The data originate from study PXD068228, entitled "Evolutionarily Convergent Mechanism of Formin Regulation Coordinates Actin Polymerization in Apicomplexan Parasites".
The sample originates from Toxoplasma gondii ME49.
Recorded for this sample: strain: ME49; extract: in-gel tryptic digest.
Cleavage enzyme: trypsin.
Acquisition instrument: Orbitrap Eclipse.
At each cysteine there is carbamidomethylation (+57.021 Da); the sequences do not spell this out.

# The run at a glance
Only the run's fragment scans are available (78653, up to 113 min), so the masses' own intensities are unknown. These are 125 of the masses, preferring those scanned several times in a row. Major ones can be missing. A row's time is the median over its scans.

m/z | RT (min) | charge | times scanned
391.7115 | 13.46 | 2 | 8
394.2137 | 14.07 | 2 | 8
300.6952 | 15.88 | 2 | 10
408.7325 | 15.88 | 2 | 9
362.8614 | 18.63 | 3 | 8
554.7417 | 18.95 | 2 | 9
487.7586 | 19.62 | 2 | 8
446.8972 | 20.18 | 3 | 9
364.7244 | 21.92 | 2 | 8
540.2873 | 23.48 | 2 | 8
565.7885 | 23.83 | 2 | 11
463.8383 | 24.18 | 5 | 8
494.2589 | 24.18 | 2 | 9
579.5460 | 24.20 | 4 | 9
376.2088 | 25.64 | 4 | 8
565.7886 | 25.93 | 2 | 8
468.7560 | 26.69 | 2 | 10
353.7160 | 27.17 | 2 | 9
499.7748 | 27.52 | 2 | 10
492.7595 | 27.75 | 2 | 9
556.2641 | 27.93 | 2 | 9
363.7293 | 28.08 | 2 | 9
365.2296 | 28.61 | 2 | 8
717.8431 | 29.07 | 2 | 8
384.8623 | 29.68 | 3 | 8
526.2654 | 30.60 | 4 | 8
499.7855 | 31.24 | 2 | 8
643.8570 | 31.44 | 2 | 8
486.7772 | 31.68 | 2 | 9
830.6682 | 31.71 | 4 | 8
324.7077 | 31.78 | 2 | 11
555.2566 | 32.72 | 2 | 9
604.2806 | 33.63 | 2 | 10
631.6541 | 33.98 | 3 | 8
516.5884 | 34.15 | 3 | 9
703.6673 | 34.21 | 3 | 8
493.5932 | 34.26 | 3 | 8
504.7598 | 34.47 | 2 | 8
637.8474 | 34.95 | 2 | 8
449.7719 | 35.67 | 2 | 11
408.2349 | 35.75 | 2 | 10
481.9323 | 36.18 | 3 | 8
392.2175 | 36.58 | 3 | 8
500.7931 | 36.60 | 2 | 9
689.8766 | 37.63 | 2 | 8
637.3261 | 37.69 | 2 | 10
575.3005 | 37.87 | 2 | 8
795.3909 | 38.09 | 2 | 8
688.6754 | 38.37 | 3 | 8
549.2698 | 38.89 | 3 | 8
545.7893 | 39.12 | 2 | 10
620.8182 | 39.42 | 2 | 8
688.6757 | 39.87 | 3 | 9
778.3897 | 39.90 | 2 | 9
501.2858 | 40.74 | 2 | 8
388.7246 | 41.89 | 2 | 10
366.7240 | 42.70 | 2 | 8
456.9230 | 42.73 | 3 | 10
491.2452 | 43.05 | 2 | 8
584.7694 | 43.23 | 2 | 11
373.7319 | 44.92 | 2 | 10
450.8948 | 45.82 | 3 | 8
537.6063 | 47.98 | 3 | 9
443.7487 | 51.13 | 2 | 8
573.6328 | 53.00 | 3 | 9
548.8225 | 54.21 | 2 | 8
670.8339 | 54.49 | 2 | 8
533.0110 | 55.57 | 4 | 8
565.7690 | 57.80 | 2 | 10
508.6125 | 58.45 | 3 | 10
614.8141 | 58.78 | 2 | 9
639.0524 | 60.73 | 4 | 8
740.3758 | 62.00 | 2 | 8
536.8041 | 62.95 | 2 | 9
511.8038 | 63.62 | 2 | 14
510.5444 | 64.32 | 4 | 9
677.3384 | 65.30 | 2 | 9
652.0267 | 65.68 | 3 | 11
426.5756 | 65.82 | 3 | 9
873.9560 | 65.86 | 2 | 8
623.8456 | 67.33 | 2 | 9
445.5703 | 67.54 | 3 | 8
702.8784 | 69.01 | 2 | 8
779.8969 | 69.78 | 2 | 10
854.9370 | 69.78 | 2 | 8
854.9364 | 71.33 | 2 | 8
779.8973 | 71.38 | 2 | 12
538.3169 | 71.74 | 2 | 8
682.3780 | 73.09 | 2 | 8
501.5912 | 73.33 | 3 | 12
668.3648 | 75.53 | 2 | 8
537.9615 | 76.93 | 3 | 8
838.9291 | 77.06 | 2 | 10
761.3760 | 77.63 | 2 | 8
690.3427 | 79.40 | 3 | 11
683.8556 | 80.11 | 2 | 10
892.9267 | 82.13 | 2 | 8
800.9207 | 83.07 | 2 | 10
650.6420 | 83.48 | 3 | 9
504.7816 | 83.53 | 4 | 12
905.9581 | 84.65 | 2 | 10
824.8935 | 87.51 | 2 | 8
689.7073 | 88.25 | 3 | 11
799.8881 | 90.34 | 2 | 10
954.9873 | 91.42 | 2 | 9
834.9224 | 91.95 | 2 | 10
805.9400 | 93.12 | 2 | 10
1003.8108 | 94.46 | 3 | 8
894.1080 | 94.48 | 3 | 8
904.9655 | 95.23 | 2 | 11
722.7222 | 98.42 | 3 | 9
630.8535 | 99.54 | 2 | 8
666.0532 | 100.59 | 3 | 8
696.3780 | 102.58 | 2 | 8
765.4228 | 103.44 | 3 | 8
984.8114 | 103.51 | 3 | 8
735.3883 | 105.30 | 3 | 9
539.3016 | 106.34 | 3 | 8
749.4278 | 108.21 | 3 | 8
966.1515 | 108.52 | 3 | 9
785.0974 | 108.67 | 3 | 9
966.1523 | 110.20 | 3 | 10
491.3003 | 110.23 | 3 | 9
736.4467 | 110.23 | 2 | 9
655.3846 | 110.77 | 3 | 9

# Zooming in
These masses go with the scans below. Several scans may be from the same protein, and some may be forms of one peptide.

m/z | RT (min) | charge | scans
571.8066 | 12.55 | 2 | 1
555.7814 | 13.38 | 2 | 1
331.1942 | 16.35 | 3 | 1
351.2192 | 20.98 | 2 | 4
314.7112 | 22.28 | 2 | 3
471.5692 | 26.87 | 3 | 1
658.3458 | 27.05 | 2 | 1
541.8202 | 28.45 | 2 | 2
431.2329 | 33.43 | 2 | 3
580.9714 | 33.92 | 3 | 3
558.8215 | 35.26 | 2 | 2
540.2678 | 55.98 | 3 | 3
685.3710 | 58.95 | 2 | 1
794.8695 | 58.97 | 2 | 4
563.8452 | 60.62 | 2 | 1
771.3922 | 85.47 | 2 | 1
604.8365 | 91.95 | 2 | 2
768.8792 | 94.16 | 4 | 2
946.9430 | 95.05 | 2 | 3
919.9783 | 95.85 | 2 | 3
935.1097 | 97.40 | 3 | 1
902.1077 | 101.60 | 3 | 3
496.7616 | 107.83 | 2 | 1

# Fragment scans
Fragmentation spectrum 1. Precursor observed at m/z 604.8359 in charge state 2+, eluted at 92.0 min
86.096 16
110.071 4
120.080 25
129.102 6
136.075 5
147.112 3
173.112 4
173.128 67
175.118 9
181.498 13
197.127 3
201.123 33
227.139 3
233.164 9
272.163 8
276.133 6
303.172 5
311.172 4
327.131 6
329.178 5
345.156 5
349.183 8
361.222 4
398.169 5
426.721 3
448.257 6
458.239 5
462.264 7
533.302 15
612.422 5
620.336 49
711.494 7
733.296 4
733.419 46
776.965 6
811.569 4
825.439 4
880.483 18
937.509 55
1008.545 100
Ranking: {"SIAGFLSALSSR": "99%"}
Source protein: Transmembrane protein (TGME49_261430, S8F4F9)
Peak annotations: 86.096: imm. L/I, 120.080: imm. F, 173.128: a2, 175.118: y1, 201.123: b2, 272.163: b3, 276.133: int AGF, 311.172: b4-18, 329.178: b4, 349.183: y3, 458.239: b5-18, 462.264: y4, 533.302: y5, 620.336: y6, 733.419: y7, 880.483: y8, 937.509: y9, 1008.545: y10

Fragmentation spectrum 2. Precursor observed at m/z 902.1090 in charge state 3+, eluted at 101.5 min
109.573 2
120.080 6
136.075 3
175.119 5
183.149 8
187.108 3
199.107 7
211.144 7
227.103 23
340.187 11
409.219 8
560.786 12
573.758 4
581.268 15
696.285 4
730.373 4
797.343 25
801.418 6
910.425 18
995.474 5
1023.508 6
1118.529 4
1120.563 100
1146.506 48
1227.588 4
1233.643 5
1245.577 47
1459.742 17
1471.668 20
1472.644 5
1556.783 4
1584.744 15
Ranking: {"LRAPTFDDDDVPEIPLITDGDFSR": "99%"}
Source protein: Zinc knuckle protein (TGME49_248940, A0A125YP15)
Peak annotations: 120.080: imm. F, 175.119: y1, 183.149: int IP-28, 199.107: int PT, 211.144: int IP, 227.103: int PE, 340.187: int PEI, 409.219: y3, 560.786: y10(2+), 573.758: b10(2+), 581.268: y5, 730.373: y13(2+), 797.343: y7, 801.418: b7, 910.425: y8, 1023.508: y9, 1120.563: y10, 1146.506: b10, 1233.643: y11, 1245.577: b11, 1459.742: y13, 1471.668: b13, 1584.744: b14

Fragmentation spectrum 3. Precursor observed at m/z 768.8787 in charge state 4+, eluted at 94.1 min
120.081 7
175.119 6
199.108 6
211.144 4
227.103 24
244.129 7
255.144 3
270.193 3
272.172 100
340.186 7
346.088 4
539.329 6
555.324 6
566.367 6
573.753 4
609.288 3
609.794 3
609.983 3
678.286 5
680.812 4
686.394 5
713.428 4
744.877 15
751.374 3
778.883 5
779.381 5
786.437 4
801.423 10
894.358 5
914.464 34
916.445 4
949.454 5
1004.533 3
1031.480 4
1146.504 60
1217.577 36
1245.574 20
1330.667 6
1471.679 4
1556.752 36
Compared with scan 2, this peptide measures about 368.18 Da heavier. Shared peaks include that scan's b7, b10, b10(2+), b11, b13 and y1. Shifted by that mass, divided by the ion's charge: scan 2's y5 to 949.454 (y8 here), y10(2+) to 744.877 (y13(2+) here), y13(2+) to 914.464 (y16(2+) here).
Ranking: {"LRAPTFDDDDVPEIPLITDGDFSRDPR": "99%"}
Source protein: Zinc knuckle protein (TGME49_248940, A0A125YP15)
Peak annotations: 120.081: imm. F, 175.119: y1, 199.108: int PT, 211.144: int IP, 227.103: int PE, 255.144: y2-17, 270.193: b2, 272.172: y2, 340.186: int PEI, 346.088: int DDD, 539.329: b5, 573.753: b10(2+), 609.983: y16(3+), 686.394: b6, 744.877: y13(2+), 801.423: b7, 914.464: y16(2+), 916.445: b8, 949.454: y8, 1031.480: b9, 1146.504: b10, 1217.577: a11, 1245.574: b11, 1471.679: b13

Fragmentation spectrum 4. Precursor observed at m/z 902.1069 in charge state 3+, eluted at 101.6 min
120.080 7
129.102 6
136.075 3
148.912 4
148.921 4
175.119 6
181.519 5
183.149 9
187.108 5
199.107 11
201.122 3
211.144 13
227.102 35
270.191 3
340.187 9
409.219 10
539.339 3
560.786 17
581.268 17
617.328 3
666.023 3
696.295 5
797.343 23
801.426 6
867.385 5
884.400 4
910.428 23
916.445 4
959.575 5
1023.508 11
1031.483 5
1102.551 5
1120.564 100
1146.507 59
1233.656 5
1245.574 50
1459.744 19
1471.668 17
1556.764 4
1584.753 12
Same precursor as scan 2 and at about the same time. Shared peaks include that scan's y5, y7, y8, y9, y10, y10(2+), y11 and y13.
Ranking: {"LRAPTFDDDDVPEIPLITDGDFSR": "99%"}
Source protein: Zinc knuckle protein (TGME49_248940, A0A125YP15)
Peak annotations: 120.080: imm. F, 175.119: y1, 183.149: int IP-28, 199.107: int PT, 211.144: int IP, 227.102: int PE, 270.191: b2, 340.187: int PEI, 409.219: y3, 560.786: y10(2+), 581.268: y5, 617.328: y11(2+), 696.295: y6, 797.343: y7, 801.426: b7, 910.428: y8, 916.445: b8, 1023.508: y9, 1031.483: b9, 1102.551: y10-18, 1120.564: y10, 1146.507: b10, 1233.656: y11, 1245.574: b11, 1459.744: y13, 1471.668: b13, 1556.764: a14, 1584.753: b14

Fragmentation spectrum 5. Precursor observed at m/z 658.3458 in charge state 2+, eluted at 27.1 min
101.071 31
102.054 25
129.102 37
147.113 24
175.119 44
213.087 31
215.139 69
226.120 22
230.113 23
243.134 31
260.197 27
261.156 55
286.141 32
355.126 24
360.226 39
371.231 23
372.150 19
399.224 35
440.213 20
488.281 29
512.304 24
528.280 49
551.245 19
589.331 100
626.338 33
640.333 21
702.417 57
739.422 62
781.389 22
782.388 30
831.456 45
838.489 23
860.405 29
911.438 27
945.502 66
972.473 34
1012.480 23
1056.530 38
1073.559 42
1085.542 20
Ranking: {"LEQNEITQVNK": "99%"}
Source protein: Uncharacterized protein (TGME49_237290, S8GDU3)
Peak annotations: 101.071: imm. Q, 102.054: imm. E, 129.102: y1-18, 147.113: y1, 215.139: a2, 230.113: int TQ, 243.134: b2, 261.156: y2, 360.226: y3, 372.150: int EQN, 488.281: y4, 528.280: y9-18(2+), 589.331: y5, 702.417: y6, 831.456: y7, 945.502: y8, 1056.530: y9-17, 1073.559: y9

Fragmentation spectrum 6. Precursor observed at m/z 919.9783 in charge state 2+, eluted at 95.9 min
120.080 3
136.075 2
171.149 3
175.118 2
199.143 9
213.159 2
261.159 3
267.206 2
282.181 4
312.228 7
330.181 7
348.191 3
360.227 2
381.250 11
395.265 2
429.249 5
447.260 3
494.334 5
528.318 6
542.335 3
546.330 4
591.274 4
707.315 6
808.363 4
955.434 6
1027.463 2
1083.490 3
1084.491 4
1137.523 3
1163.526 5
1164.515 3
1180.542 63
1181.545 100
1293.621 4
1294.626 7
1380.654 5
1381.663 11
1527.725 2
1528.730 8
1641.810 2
Ranking: {"VVIFSLPGAFTPTCSSR": "99%"}
Source protein: Redoxin domain-containing protein (TGME49_286630, A0A125YMB2)
Peak annotations: 120.080: imm. F, 171.149: a2, 175.118: y1, 199.143: b2, 213.159: int VI, 261.159: int IF, 312.228: b3, 330.181: int IFS-18, 348.191: int IFS, 360.227: int VIF, 447.260: int VIFS, 528.318: b5-18, 546.330: b5, 707.315: y6, 808.363: y7, 955.434: y8, 1083.490: y10, 1084.491: y10 iso1, 1163.526: y11-17, 1180.542: y11, 1293.621: y12, 1380.654: y13, 1527.725: y14

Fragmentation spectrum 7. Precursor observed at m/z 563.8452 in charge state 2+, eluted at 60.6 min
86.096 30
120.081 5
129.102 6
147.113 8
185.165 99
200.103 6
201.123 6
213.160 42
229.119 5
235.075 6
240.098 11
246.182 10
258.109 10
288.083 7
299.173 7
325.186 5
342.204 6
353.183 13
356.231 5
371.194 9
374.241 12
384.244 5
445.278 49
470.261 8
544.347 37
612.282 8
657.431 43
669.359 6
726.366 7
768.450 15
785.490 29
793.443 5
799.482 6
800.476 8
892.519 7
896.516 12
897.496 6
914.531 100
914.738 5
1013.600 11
Ranking: {"LVEQLVAQVK": "99%"}
Source protein: Zinc knuckle protein (TGME49_248940, A0A125YP15)
Peak annotations: 86.096: imm. L/I, 129.102: y1-18, 147.113: y1, 185.165: a2, 200.103: int AQ, 201.123: int VE-28, 213.160: b2, 229.119: int VE, 240.098: int EQ-18, 246.182: y2, 258.109: int EQ, 299.173: int VAQ, 342.204: b3, 353.183: int EQL-18, 356.231: y3-18, 371.194: int EQL, 374.241: y3, 445.278: y4, 470.261: b4, 544.347: y5, 657.431: y6, 785.490: y7, 896.516: y8-18, 914.531: y8, 1013.600: y9

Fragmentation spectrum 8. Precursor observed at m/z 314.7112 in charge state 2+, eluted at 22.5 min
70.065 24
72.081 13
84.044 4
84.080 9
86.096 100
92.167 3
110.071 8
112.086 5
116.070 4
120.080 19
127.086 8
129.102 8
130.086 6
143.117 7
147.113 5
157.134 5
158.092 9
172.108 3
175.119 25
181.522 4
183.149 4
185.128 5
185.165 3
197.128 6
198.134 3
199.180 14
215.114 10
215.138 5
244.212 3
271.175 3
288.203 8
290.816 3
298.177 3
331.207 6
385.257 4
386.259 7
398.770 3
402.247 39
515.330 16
Ranking: not identified

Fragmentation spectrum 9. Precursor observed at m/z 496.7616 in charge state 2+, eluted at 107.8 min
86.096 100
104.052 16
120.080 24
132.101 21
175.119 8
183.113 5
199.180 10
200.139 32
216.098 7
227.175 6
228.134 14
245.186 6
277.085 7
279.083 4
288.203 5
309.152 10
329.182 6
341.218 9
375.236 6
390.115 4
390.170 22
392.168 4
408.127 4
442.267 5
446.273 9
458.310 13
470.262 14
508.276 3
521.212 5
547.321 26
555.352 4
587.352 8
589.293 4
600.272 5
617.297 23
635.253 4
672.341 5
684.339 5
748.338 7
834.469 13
Ranking: {"NIIEM(+15.99)MLI": "99%"}
Source protein: H/ACA ribonucleoprotein complex subunit 2 (TGME49_236580, A0A125YFG8)
Peak annotations: 86.096: imm. L/I, 104.052: imm. M, 132.101: y1, 200.139: a2, 227.175: y2-18, 228.134: b2, 245.186: y2, 277.085: int EM(+15.99), 279.083: int M(+15.99)M, 341.218: b3, 390.115: int EM(+15.99)M-18, 390.170: int IEM(+15.99), 392.168: int M(+15.99)ML, 408.127: int EM(+15.99)M, 442.267: a4, 470.262: b4, 521.212: int IEM(+15.99)M, 600.272: b5-17, 617.297: b5, 684.339: b6-64, 748.338: b6

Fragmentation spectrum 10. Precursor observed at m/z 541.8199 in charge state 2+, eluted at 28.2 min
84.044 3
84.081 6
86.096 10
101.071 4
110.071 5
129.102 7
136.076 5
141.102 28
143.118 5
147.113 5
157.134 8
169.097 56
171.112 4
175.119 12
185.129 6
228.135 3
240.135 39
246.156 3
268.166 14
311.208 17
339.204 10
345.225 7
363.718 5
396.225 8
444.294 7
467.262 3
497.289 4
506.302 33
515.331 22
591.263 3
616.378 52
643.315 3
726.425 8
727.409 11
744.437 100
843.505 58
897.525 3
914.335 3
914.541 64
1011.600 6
Ranking: {"APAVQTAVVAR": "99%"}
Source protein: Transmembrane protein (TGME49_261430, S8F4F9)
Peak annotations: 84.044: imm. Q-17, 101.071: imm. Q, 141.102: a2, 143.118: int AV-28, 169.097: b2, 171.112: int AV, 175.119: y1, 228.135: int VQ, 240.135: b3, 246.156: y2, 268.166: int PAV, 311.208: a4, 339.204: b4, 345.225: y3, 363.718: y7-18(2+), 396.225: int PAVQ, 444.294: y4, 467.262: b5, 506.302: y10(2+), 515.331: y5, 616.378: y6, 726.425: y7-18, 727.409: y7-17, 744.437: y7, 843.505: y8, 897.525: y9-17, 914.541: y9, 1011.600: y10

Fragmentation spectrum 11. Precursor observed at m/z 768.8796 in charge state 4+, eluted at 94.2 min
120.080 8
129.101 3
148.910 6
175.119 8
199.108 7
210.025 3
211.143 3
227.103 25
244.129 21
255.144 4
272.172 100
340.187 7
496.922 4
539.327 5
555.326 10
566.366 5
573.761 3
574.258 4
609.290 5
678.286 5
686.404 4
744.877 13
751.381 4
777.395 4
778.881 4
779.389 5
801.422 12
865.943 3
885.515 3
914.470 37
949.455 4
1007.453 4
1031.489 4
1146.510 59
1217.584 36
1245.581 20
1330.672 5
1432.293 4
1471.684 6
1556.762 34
Same precursor as scan 3 and at about the same time. Recurring here: that scan's b10(2+), b11, b13, y1, y2, y8, y13(2+) and y16(2+).
Ranking: {"LRAPTFDDDDVPEIPLITDGDFSRDPR": "99%"}
Source protein: Zinc knuckle protein (TGME49_248940, A0A125YP15)
Peak annotations: 120.080: imm. F, 175.119: y1, 199.108: int PT, 211.143: int IP, 227.103: int PE, 255.144: y2-17, 272.172: y2, 340.187: int PEI, 496.922: y13(3+), 539.327: b5, 573.761: b10(2+), 574.258: y10-18(2+), 686.404: b6, 744.877: y13(2+), 777.395: y6, 801.422: b7, 865.943: y15(2+), 914.470: y16(2+), 949.455: y8, 1031.489: b9, 1146.510: b10, 1217.584: a11, 1245.581: b11, 1471.684: b13

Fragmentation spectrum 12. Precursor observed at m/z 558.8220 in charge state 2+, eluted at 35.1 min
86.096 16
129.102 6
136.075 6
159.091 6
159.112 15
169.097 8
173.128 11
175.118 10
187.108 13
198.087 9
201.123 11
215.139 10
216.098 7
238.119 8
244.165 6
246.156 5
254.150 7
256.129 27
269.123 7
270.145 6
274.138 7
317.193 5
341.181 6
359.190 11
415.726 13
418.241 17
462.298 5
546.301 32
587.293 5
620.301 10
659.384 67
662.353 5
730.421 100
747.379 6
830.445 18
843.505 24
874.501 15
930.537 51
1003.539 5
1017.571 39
Ranking: {"VSSLALQTAAR": "99%"}
Source protein: Transmembrane protein (TGME49_261430, S8F4F9)
Peak annotations: 86.096: imm. L/I, 159.112: a2, 169.097: b2-18, 173.128: int SL-28, 175.118: y1, 187.108: b2, 201.123: int SL, 246.156: y2, 256.129: b3-18, 274.138: b3, 317.193: y3, 359.190: int SSLA, 418.241: y4, 546.301: y5, 659.384: y6, 730.421: y7, 843.505: y8, 930.537: y9, 1017.571: y10

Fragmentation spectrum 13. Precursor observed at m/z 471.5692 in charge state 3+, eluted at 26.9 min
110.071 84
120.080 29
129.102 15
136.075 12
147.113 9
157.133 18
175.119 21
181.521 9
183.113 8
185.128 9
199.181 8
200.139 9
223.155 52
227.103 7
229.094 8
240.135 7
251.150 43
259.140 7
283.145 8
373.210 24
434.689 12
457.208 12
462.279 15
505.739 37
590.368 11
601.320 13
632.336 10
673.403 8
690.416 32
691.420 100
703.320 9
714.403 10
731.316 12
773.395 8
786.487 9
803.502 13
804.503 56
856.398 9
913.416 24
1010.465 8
Ranking: {"ALFAPGGAASHEER": "90%"}
Source protein: Uncharacterized protein (TGME49_237290, S8GDU3)
Peak annotations: 110.071: imm. H, 120.080: imm. F, 157.133: a2, 175.119: y1, 185.128: b2, 457.208: y9(2+), 505.739: y10(2+), 856.398: y8, 913.416: y9, 1010.465: y10
Probable co-eluting peptide: GGNIDLPEK, 2+, precursor 471.75. Ions: 147.113: y1, 229.094: b3, 373.210: y3, 601.320: y5, 714.403: y6

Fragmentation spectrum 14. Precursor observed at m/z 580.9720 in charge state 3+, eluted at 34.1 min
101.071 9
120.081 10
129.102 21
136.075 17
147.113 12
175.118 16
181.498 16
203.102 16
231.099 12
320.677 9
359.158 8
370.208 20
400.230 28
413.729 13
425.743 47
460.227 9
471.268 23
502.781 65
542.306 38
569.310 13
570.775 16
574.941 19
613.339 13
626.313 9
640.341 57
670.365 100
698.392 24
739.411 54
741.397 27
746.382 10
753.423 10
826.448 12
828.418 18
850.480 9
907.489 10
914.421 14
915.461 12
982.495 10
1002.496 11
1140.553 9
Ranking: {"DRSPLAVSSSAGAAAPQR": "99%"}
Source protein: Transmembrane protein (TGME49_261430, S8F4F9)
Peak annotations: 101.071: imm. Q, 175.118: y1, 320.677: b6(2+), 370.208: b7(2+), 400.230: y3, 413.729: b8(2+), 471.268: y4, 542.306: y5, 569.310: b5, 613.339: y6, 640.341: b6, 670.365: y7, 739.411: b7, 741.397: y8, 826.448: b8, 828.418: y9, 915.461: y10, 982.495: b10-18, 1002.496: y11

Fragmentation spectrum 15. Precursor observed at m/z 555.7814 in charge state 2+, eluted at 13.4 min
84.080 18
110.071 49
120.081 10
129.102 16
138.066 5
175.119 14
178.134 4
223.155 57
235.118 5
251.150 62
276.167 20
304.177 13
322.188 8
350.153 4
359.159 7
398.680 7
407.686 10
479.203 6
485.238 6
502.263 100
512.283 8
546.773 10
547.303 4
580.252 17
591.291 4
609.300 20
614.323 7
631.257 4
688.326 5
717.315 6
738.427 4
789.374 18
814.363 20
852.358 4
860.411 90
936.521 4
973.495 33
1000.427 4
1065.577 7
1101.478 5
Ranking: {"HLATADPETR": "99%"}
Source protein: Transmembrane protein (TGME49_261430, S8F4F9)
Peak annotations: 110.071: imm. H, 175.119: y1, 223.155: a2, 251.150: b2, 276.167: y2, 304.177: b3-18, 322.188: b3, 359.159: int ATAD, 485.238: y4-17, 502.263: y4, 546.773: prec-18(2+), 591.291: b6-18, 609.300: b6, 688.326: y6, 789.374: y7, 860.411: y8, 973.495: y9
Probable co-eluting peptide: KEFCTGEPHTSCGR, 3+, precursor 555.91. Ions: 479.203: y4, 580.252: y5, 717.315: y6, 814.363: y7, 852.358: b7, 1000.427: y9, 1101.478: y10

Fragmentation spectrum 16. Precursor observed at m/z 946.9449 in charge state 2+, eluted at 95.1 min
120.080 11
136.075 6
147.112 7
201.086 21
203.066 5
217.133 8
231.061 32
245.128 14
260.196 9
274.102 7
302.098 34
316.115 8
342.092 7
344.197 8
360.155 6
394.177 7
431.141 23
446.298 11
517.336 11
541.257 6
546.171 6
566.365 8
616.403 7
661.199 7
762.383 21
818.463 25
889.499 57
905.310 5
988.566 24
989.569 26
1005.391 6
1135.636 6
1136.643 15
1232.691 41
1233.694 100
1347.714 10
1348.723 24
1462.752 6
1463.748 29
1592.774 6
Ranking: {"DDAEDDPFVASDVASVLK": "99%"}
Source protein: Redoxin domain-containing protein (TGME49_286630, A0A125YMB2)
Peak annotations: 120.080: imm. F, 147.112: y1, 201.086: int AE, 203.066: a2, 217.133: int PF-28, 231.061: b2, 245.128: int PF, 260.196: y2, 274.102: a3, 302.098: b3, 316.115: int DAE, 344.197: int PFV, 360.155: int DPF, 431.141: b4, 446.298: y4, 517.336: y5, 546.171: b5, 616.403: y6, 661.199: b6, 818.463: y8, 889.499: y9, 905.310: b8, 988.566: y10, 989.569: y10 iso1, 1135.636: y11, 1232.691: y12, 1347.714: y13, 1462.752: y14

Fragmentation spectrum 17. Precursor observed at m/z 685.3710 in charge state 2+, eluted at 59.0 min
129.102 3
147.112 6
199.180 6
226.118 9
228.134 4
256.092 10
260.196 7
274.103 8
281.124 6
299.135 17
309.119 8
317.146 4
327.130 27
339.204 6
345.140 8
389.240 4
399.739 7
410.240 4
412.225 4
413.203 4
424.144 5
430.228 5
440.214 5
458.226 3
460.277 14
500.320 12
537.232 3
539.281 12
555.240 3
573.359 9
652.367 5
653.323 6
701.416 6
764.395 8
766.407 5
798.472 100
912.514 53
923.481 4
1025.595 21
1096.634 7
Ranking: {"EGSALNPQIAELK": "99%"}
Source protein: H/ACA ribonucleoprotein complex subunit 2 (TGME49_236580, A0A125YFG8)
Peak annotations: 129.102: y1-18, 147.112: y1, 226.118: int PQ, 228.134: int LN, 256.092: b3-18, 260.196: y2, 274.103: b3, 317.146: a4, 327.130: b4-18, 339.204: int PQI, 345.140: b4, 389.240: y3, 399.739: y7(2+), 410.240: int PQIA, 430.228: a5, 440.214: b5-18, 458.226: b5, 460.277: y4, 539.281: int PQIAE, 555.240: b6-17, 573.359: y5, 652.367: int PQIAEL, 701.416: y6, 798.472: y7, 912.514: y8, 1025.595: y9, 1096.634: y10

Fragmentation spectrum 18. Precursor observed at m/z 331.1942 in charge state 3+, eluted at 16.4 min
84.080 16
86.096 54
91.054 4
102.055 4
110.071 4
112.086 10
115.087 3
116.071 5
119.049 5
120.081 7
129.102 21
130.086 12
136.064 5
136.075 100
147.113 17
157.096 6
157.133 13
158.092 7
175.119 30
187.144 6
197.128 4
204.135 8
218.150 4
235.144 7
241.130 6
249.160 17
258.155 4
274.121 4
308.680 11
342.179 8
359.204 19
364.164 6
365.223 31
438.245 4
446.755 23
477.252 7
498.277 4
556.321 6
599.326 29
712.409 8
Ranking: {"VYLTRPSR": "99%"}
Source protein: Zinc knuckle protein (TGME49_248940, A0A125YP15)
Peak annotations: 86.096: imm. L/I, 112.086: imm. R-17, 136.075: imm. Y, 158.092: y1-17, 175.119: y1, 235.144: a2, 258.155: y4(2+), 308.680: y5(2+), 342.179: y3-17, 359.204: y3, 365.223: y6(2+), 438.245: y7-17(2+), 446.755: y7(2+), 498.277: y4-17, 599.326: y5-17, 712.409: b6-18

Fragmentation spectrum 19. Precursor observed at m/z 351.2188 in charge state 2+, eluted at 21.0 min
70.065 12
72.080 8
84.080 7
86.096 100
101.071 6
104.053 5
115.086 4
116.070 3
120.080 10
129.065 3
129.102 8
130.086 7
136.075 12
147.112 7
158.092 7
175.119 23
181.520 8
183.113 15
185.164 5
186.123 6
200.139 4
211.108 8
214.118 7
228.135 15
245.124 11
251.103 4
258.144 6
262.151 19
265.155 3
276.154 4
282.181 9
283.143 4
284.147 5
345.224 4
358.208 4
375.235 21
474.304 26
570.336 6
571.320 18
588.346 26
Ranking: {"GGVLLSR": "25%", "GAATLLR": "5%"}
The evidence is split between these peptides.
Peak annotations, assuming the first: 72.080: imm. V, 86.096: imm. L/I, 158.092: y1-17, 175.119: y1, 186.123: a3, 214.118: b3, 245.124: y2-17, 262.151: y2, 358.208: y3-17, 375.235: y3

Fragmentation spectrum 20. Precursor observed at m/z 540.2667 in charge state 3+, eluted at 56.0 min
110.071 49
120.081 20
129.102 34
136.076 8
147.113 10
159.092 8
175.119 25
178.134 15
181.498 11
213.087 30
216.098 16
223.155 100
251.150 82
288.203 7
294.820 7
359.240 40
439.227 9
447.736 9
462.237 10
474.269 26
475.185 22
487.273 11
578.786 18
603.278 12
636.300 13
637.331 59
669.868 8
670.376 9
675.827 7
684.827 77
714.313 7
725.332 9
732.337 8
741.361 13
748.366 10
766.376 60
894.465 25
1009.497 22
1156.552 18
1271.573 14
Ranking: {"HLPDFDKEYDAIR": "99%"}
Source protein: Redoxin domain-containing protein (TGME49_286630, A0A125YMB2)
Peak annotations: 110.071: imm. H, 120.081: imm. F, 136.076: imm. Y, 175.119: y1, 213.087: int PD, 223.155: a2, 251.150: b2, 288.203: y2, 359.240: y3, 439.227: y7-17(2+), 447.736: y7(2+), 474.269: y4, 475.185: int PDFD, 578.786: y9(2+), 603.278: int PDFDK, 636.300: y10(2+), 637.331: y5, 675.827: y11-18(2+), 684.827: y11(2+), 725.332: b6, 741.361: y12(2+), 748.366: y6-18, 766.376: y6, 894.465: y7, 1009.497: y8, 1156.552: y9

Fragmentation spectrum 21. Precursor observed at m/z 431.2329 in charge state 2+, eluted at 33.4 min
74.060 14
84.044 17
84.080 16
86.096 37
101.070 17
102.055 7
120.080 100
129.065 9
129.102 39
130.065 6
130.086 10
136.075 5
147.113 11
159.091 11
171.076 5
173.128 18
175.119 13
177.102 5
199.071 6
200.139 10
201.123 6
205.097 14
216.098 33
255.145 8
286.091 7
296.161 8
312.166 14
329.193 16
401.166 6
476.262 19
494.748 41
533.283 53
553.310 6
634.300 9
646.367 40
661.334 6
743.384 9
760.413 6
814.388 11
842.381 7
Ranking: {"TNLGFGPR": "99%"}
Source protein: Redoxin domain-containing protein (TGME49_286630, A0A125YMB2)
Peak annotations: 74.060: a1, 86.096: imm. L/I, 120.080: imm. F, 175.119: y1, 177.102: int GF-28, 199.071: b2-17, 205.097: int GF, 216.098: b2, 255.145: y2-17, 312.166: y3-17, 329.193: y3, 476.262: y4, 533.283: y5, 646.367: y6, 743.384: y7-17, 760.413: y7

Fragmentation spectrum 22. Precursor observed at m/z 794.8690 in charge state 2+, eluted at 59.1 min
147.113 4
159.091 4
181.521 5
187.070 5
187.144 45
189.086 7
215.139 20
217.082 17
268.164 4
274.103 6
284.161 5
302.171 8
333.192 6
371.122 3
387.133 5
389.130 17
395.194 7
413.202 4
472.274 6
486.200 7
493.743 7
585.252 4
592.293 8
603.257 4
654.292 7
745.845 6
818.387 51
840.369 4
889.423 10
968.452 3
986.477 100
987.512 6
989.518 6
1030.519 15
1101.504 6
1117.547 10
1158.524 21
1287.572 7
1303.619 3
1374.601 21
Ranking: {"TLSEGDPAPECVWK": "99%"}
Source protein: Redoxin domain-containing protein (TGME49_286630, A0A125YMB2)
Peak annotations: 147.113: y1, 159.091: imm. W, 187.070: int EG, 187.144: a2, 189.086: int SE-28, 215.139: b2, 217.082: int SE, 274.103: int SEG, 284.161: b3-18, 302.171: b3, 333.192: y2, 387.133: int PEC, 389.130: int SEGD, 395.194: int PAPE, 413.202: b4-18, 486.200: int PECV, 493.743: y8(2+), 585.252: b6-18, 592.293: y4, 603.257: b6, 654.292: int PAPECV, 818.387: y6, 889.423: y7, 986.477: y8, 1101.504: y9, 1158.524: y10, 1287.572: y11, 1374.601: y12

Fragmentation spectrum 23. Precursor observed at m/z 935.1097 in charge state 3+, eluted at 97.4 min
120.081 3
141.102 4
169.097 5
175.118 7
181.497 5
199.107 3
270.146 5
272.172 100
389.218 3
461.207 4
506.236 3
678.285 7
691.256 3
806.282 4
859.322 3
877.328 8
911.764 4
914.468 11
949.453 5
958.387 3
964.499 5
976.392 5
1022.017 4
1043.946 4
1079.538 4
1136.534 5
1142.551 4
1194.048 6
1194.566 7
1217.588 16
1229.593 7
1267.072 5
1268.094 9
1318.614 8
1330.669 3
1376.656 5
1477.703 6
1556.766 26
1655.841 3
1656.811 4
Against scan 3, this peptide measures about 269.18 Da lighter. Shared peaks include that scan's y1, y2, y8 and y16(2+). Moved by the same mass: scan 3's b5 to 270.146 (b3 here), b10 to 877.328 (b8 here), b11 to 976.392 (b9 here).
Ranking: {"APTFDDDDVPEIPLITDGDFSRDPR": "90%"}
Source protein: Zinc knuckle protein (TGME49_248940, A0A125YP15)
Peak annotations: 120.081: imm. F, 141.102: a2, 169.097: b2, 175.118: y1, 199.107: int PT, 270.146: b3, 272.172: y2, 461.207: int PTFD, 506.236: int DFSR, 691.256: int PTFDDD, 859.322: b8-18, 877.328: b8, 914.468: y16(2+), 949.453: y8, 958.387: b9-18, 976.392: b9, 1136.534: y20(2+), 1194.048: y21(2+)

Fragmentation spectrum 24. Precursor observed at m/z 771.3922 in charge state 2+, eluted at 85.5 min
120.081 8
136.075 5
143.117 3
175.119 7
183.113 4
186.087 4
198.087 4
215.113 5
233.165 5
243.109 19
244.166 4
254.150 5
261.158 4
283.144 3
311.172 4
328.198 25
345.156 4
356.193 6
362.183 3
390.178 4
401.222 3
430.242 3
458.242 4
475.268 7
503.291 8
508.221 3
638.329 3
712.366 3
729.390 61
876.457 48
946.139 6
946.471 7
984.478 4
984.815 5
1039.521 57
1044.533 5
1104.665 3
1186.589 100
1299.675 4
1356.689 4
Ranking: {"GGAGIFYFPEASAVR": "99%"}
Source protein: Transmembrane protein (TGME49_261430, S8F4F9)
Peak annotations: 120.081: imm. F, 136.075: imm. Y, 175.119: y1, 186.087: b3, 215.113: a4, 233.165: int IF-28, 243.109: b4, 261.158: int IF, 328.198: y3-17, 356.193: b5, 503.291: y5, 712.366: y7-17, 729.390: y7, 876.457: y8, 1039.521: y9, 1186.589: y10, 1299.675: y11, 1356.689: y12

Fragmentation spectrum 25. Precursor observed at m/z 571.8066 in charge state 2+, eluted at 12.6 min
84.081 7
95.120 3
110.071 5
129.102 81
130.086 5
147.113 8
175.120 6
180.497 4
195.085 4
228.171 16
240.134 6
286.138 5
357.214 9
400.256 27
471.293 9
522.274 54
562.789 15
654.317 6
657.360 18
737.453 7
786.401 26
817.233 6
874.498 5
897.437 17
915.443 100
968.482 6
Ranking: {"VKEEGEAPGVK": "99%"}
Source protein: Zinc knuckle protein (TGME49_248940, A0A125YP15)
Peak annotations: 84.081: imm. K-17, 129.102: y1-18, 130.086: y1-17, 147.113: y1, 228.171: b2, 357.214: b3, 400.256: y4, 471.293: y5, 522.274: y10(2+), 654.317: b6-18, 657.360: y7, 786.401: y8, 897.437: b9, 915.443: y9

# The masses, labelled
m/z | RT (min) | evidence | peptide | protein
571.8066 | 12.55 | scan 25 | VKEEGEAPGVK | Zinc knuckle protein (A0A125YP15)
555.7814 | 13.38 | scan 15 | HLATADPETR | Transmembrane protein (S8F4F9)
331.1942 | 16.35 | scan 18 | VYLTRPSR | Zinc knuckle protein (A0A125YP15)
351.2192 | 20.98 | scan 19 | GGVLLSR (only a guess) | -
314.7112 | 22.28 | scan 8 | unknown | -
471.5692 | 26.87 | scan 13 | ALFAPGGAASHEER | Uncharacterized protein (S8GDU3)
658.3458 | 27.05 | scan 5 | LEQNEITQVNK | Uncharacterized protein (S8GDU3)
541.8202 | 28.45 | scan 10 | APAVQTAVVAR | Transmembrane protein (S8F4F9)
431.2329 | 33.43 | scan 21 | TNLGFGPR | Redoxin domain-containing protein (A0A125YMB2)
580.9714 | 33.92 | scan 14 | DRSPLAVSSSAGAAAPQR | Transmembrane protein (S8F4F9)
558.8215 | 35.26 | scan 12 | VSSLALQTAAR | Transmembrane protein (S8F4F9)
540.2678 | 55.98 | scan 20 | HLPDFDKEYDAIR | Redoxin domain-containing protein (A0A125YMB2)
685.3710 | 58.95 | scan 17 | EGSALNPQIAELK | H/ACA ribonucleoprotein complex subunit 2 (A0A125YFG8)
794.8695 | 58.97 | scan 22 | TLSEGDPAPECVWK | Redoxin domain-containing protein (A0A125YMB2)
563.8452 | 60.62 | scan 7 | LVEQLVAQVK | Zinc knuckle protein (A0A125YP15)
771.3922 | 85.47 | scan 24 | GGAGIFYFPEASAVR | Transmembrane protein (S8F4F9)
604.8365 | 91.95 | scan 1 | SIAGFLSALSSR | Transmembrane protein (S8F4F9)
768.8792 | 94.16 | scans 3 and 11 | LRAPTFDDDDVPEIPLITDGDFSRDPR | Zinc knuckle protein (A0A125YP15)
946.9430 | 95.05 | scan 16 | DDAEDDPFVASDVASVLK | Redoxin domain-containing protein (A0A125YMB2)
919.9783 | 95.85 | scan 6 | VVIFSLPGAFTPTCSSR | Redoxin domain-containing protein (A0A125YMB2)
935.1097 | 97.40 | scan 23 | APTFDDDDVPEIPLITDGDFSRDPR | Zinc knuckle protein (A0A125YP15)
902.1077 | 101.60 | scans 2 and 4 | LRAPTFDDDDVPEIPLITDGDFSR | Zinc knuckle protein (A0A125YP15)
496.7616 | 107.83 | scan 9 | NIIEM(+15.99)MLI | H/ACA ribonucleoprotein complex subunit 2 (A0A125YFG8)

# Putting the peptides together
- Scans 1, 10, 12, 14, 15 and 24: 6 peptides of Transmembrane protein (TGME49_261430, S8F4F9). These scans cover residues 270-297, 325-335, 473-484, 500-514 and 726-736 of its 1072 residues.
- Scans 2, 3, 4, 7, 11, 18, 23 and 25: 6 peptides of Zinc knuckle protein (TGME49_248940, A0A125YP15). These scans cover residues 36-43, 52-88 and 159-169 of its 502 residues.
- Scans 5 and 13: 2 peptides of Uncharacterized protein (TGME49_237290, S8GDU3). These scans cover residues 515-525 and 1839-1852 of its 2115 residues.
- Scans 6, 16, 20, 21 and 22: 5 peptides of Redoxin domain-containing protein (TGME49_286630, A0A125YMB2). These scans cover residues 114-127, 153-182, 233-240 and 264-281 of its 292 residues.
- Scans 9 and 17: 2 peptides of H/ACA ribonucleoprotein complex subunit 2 (TGME49_236580, A0A125YFG8). These scans cover residues 162-182 of its 182 residues.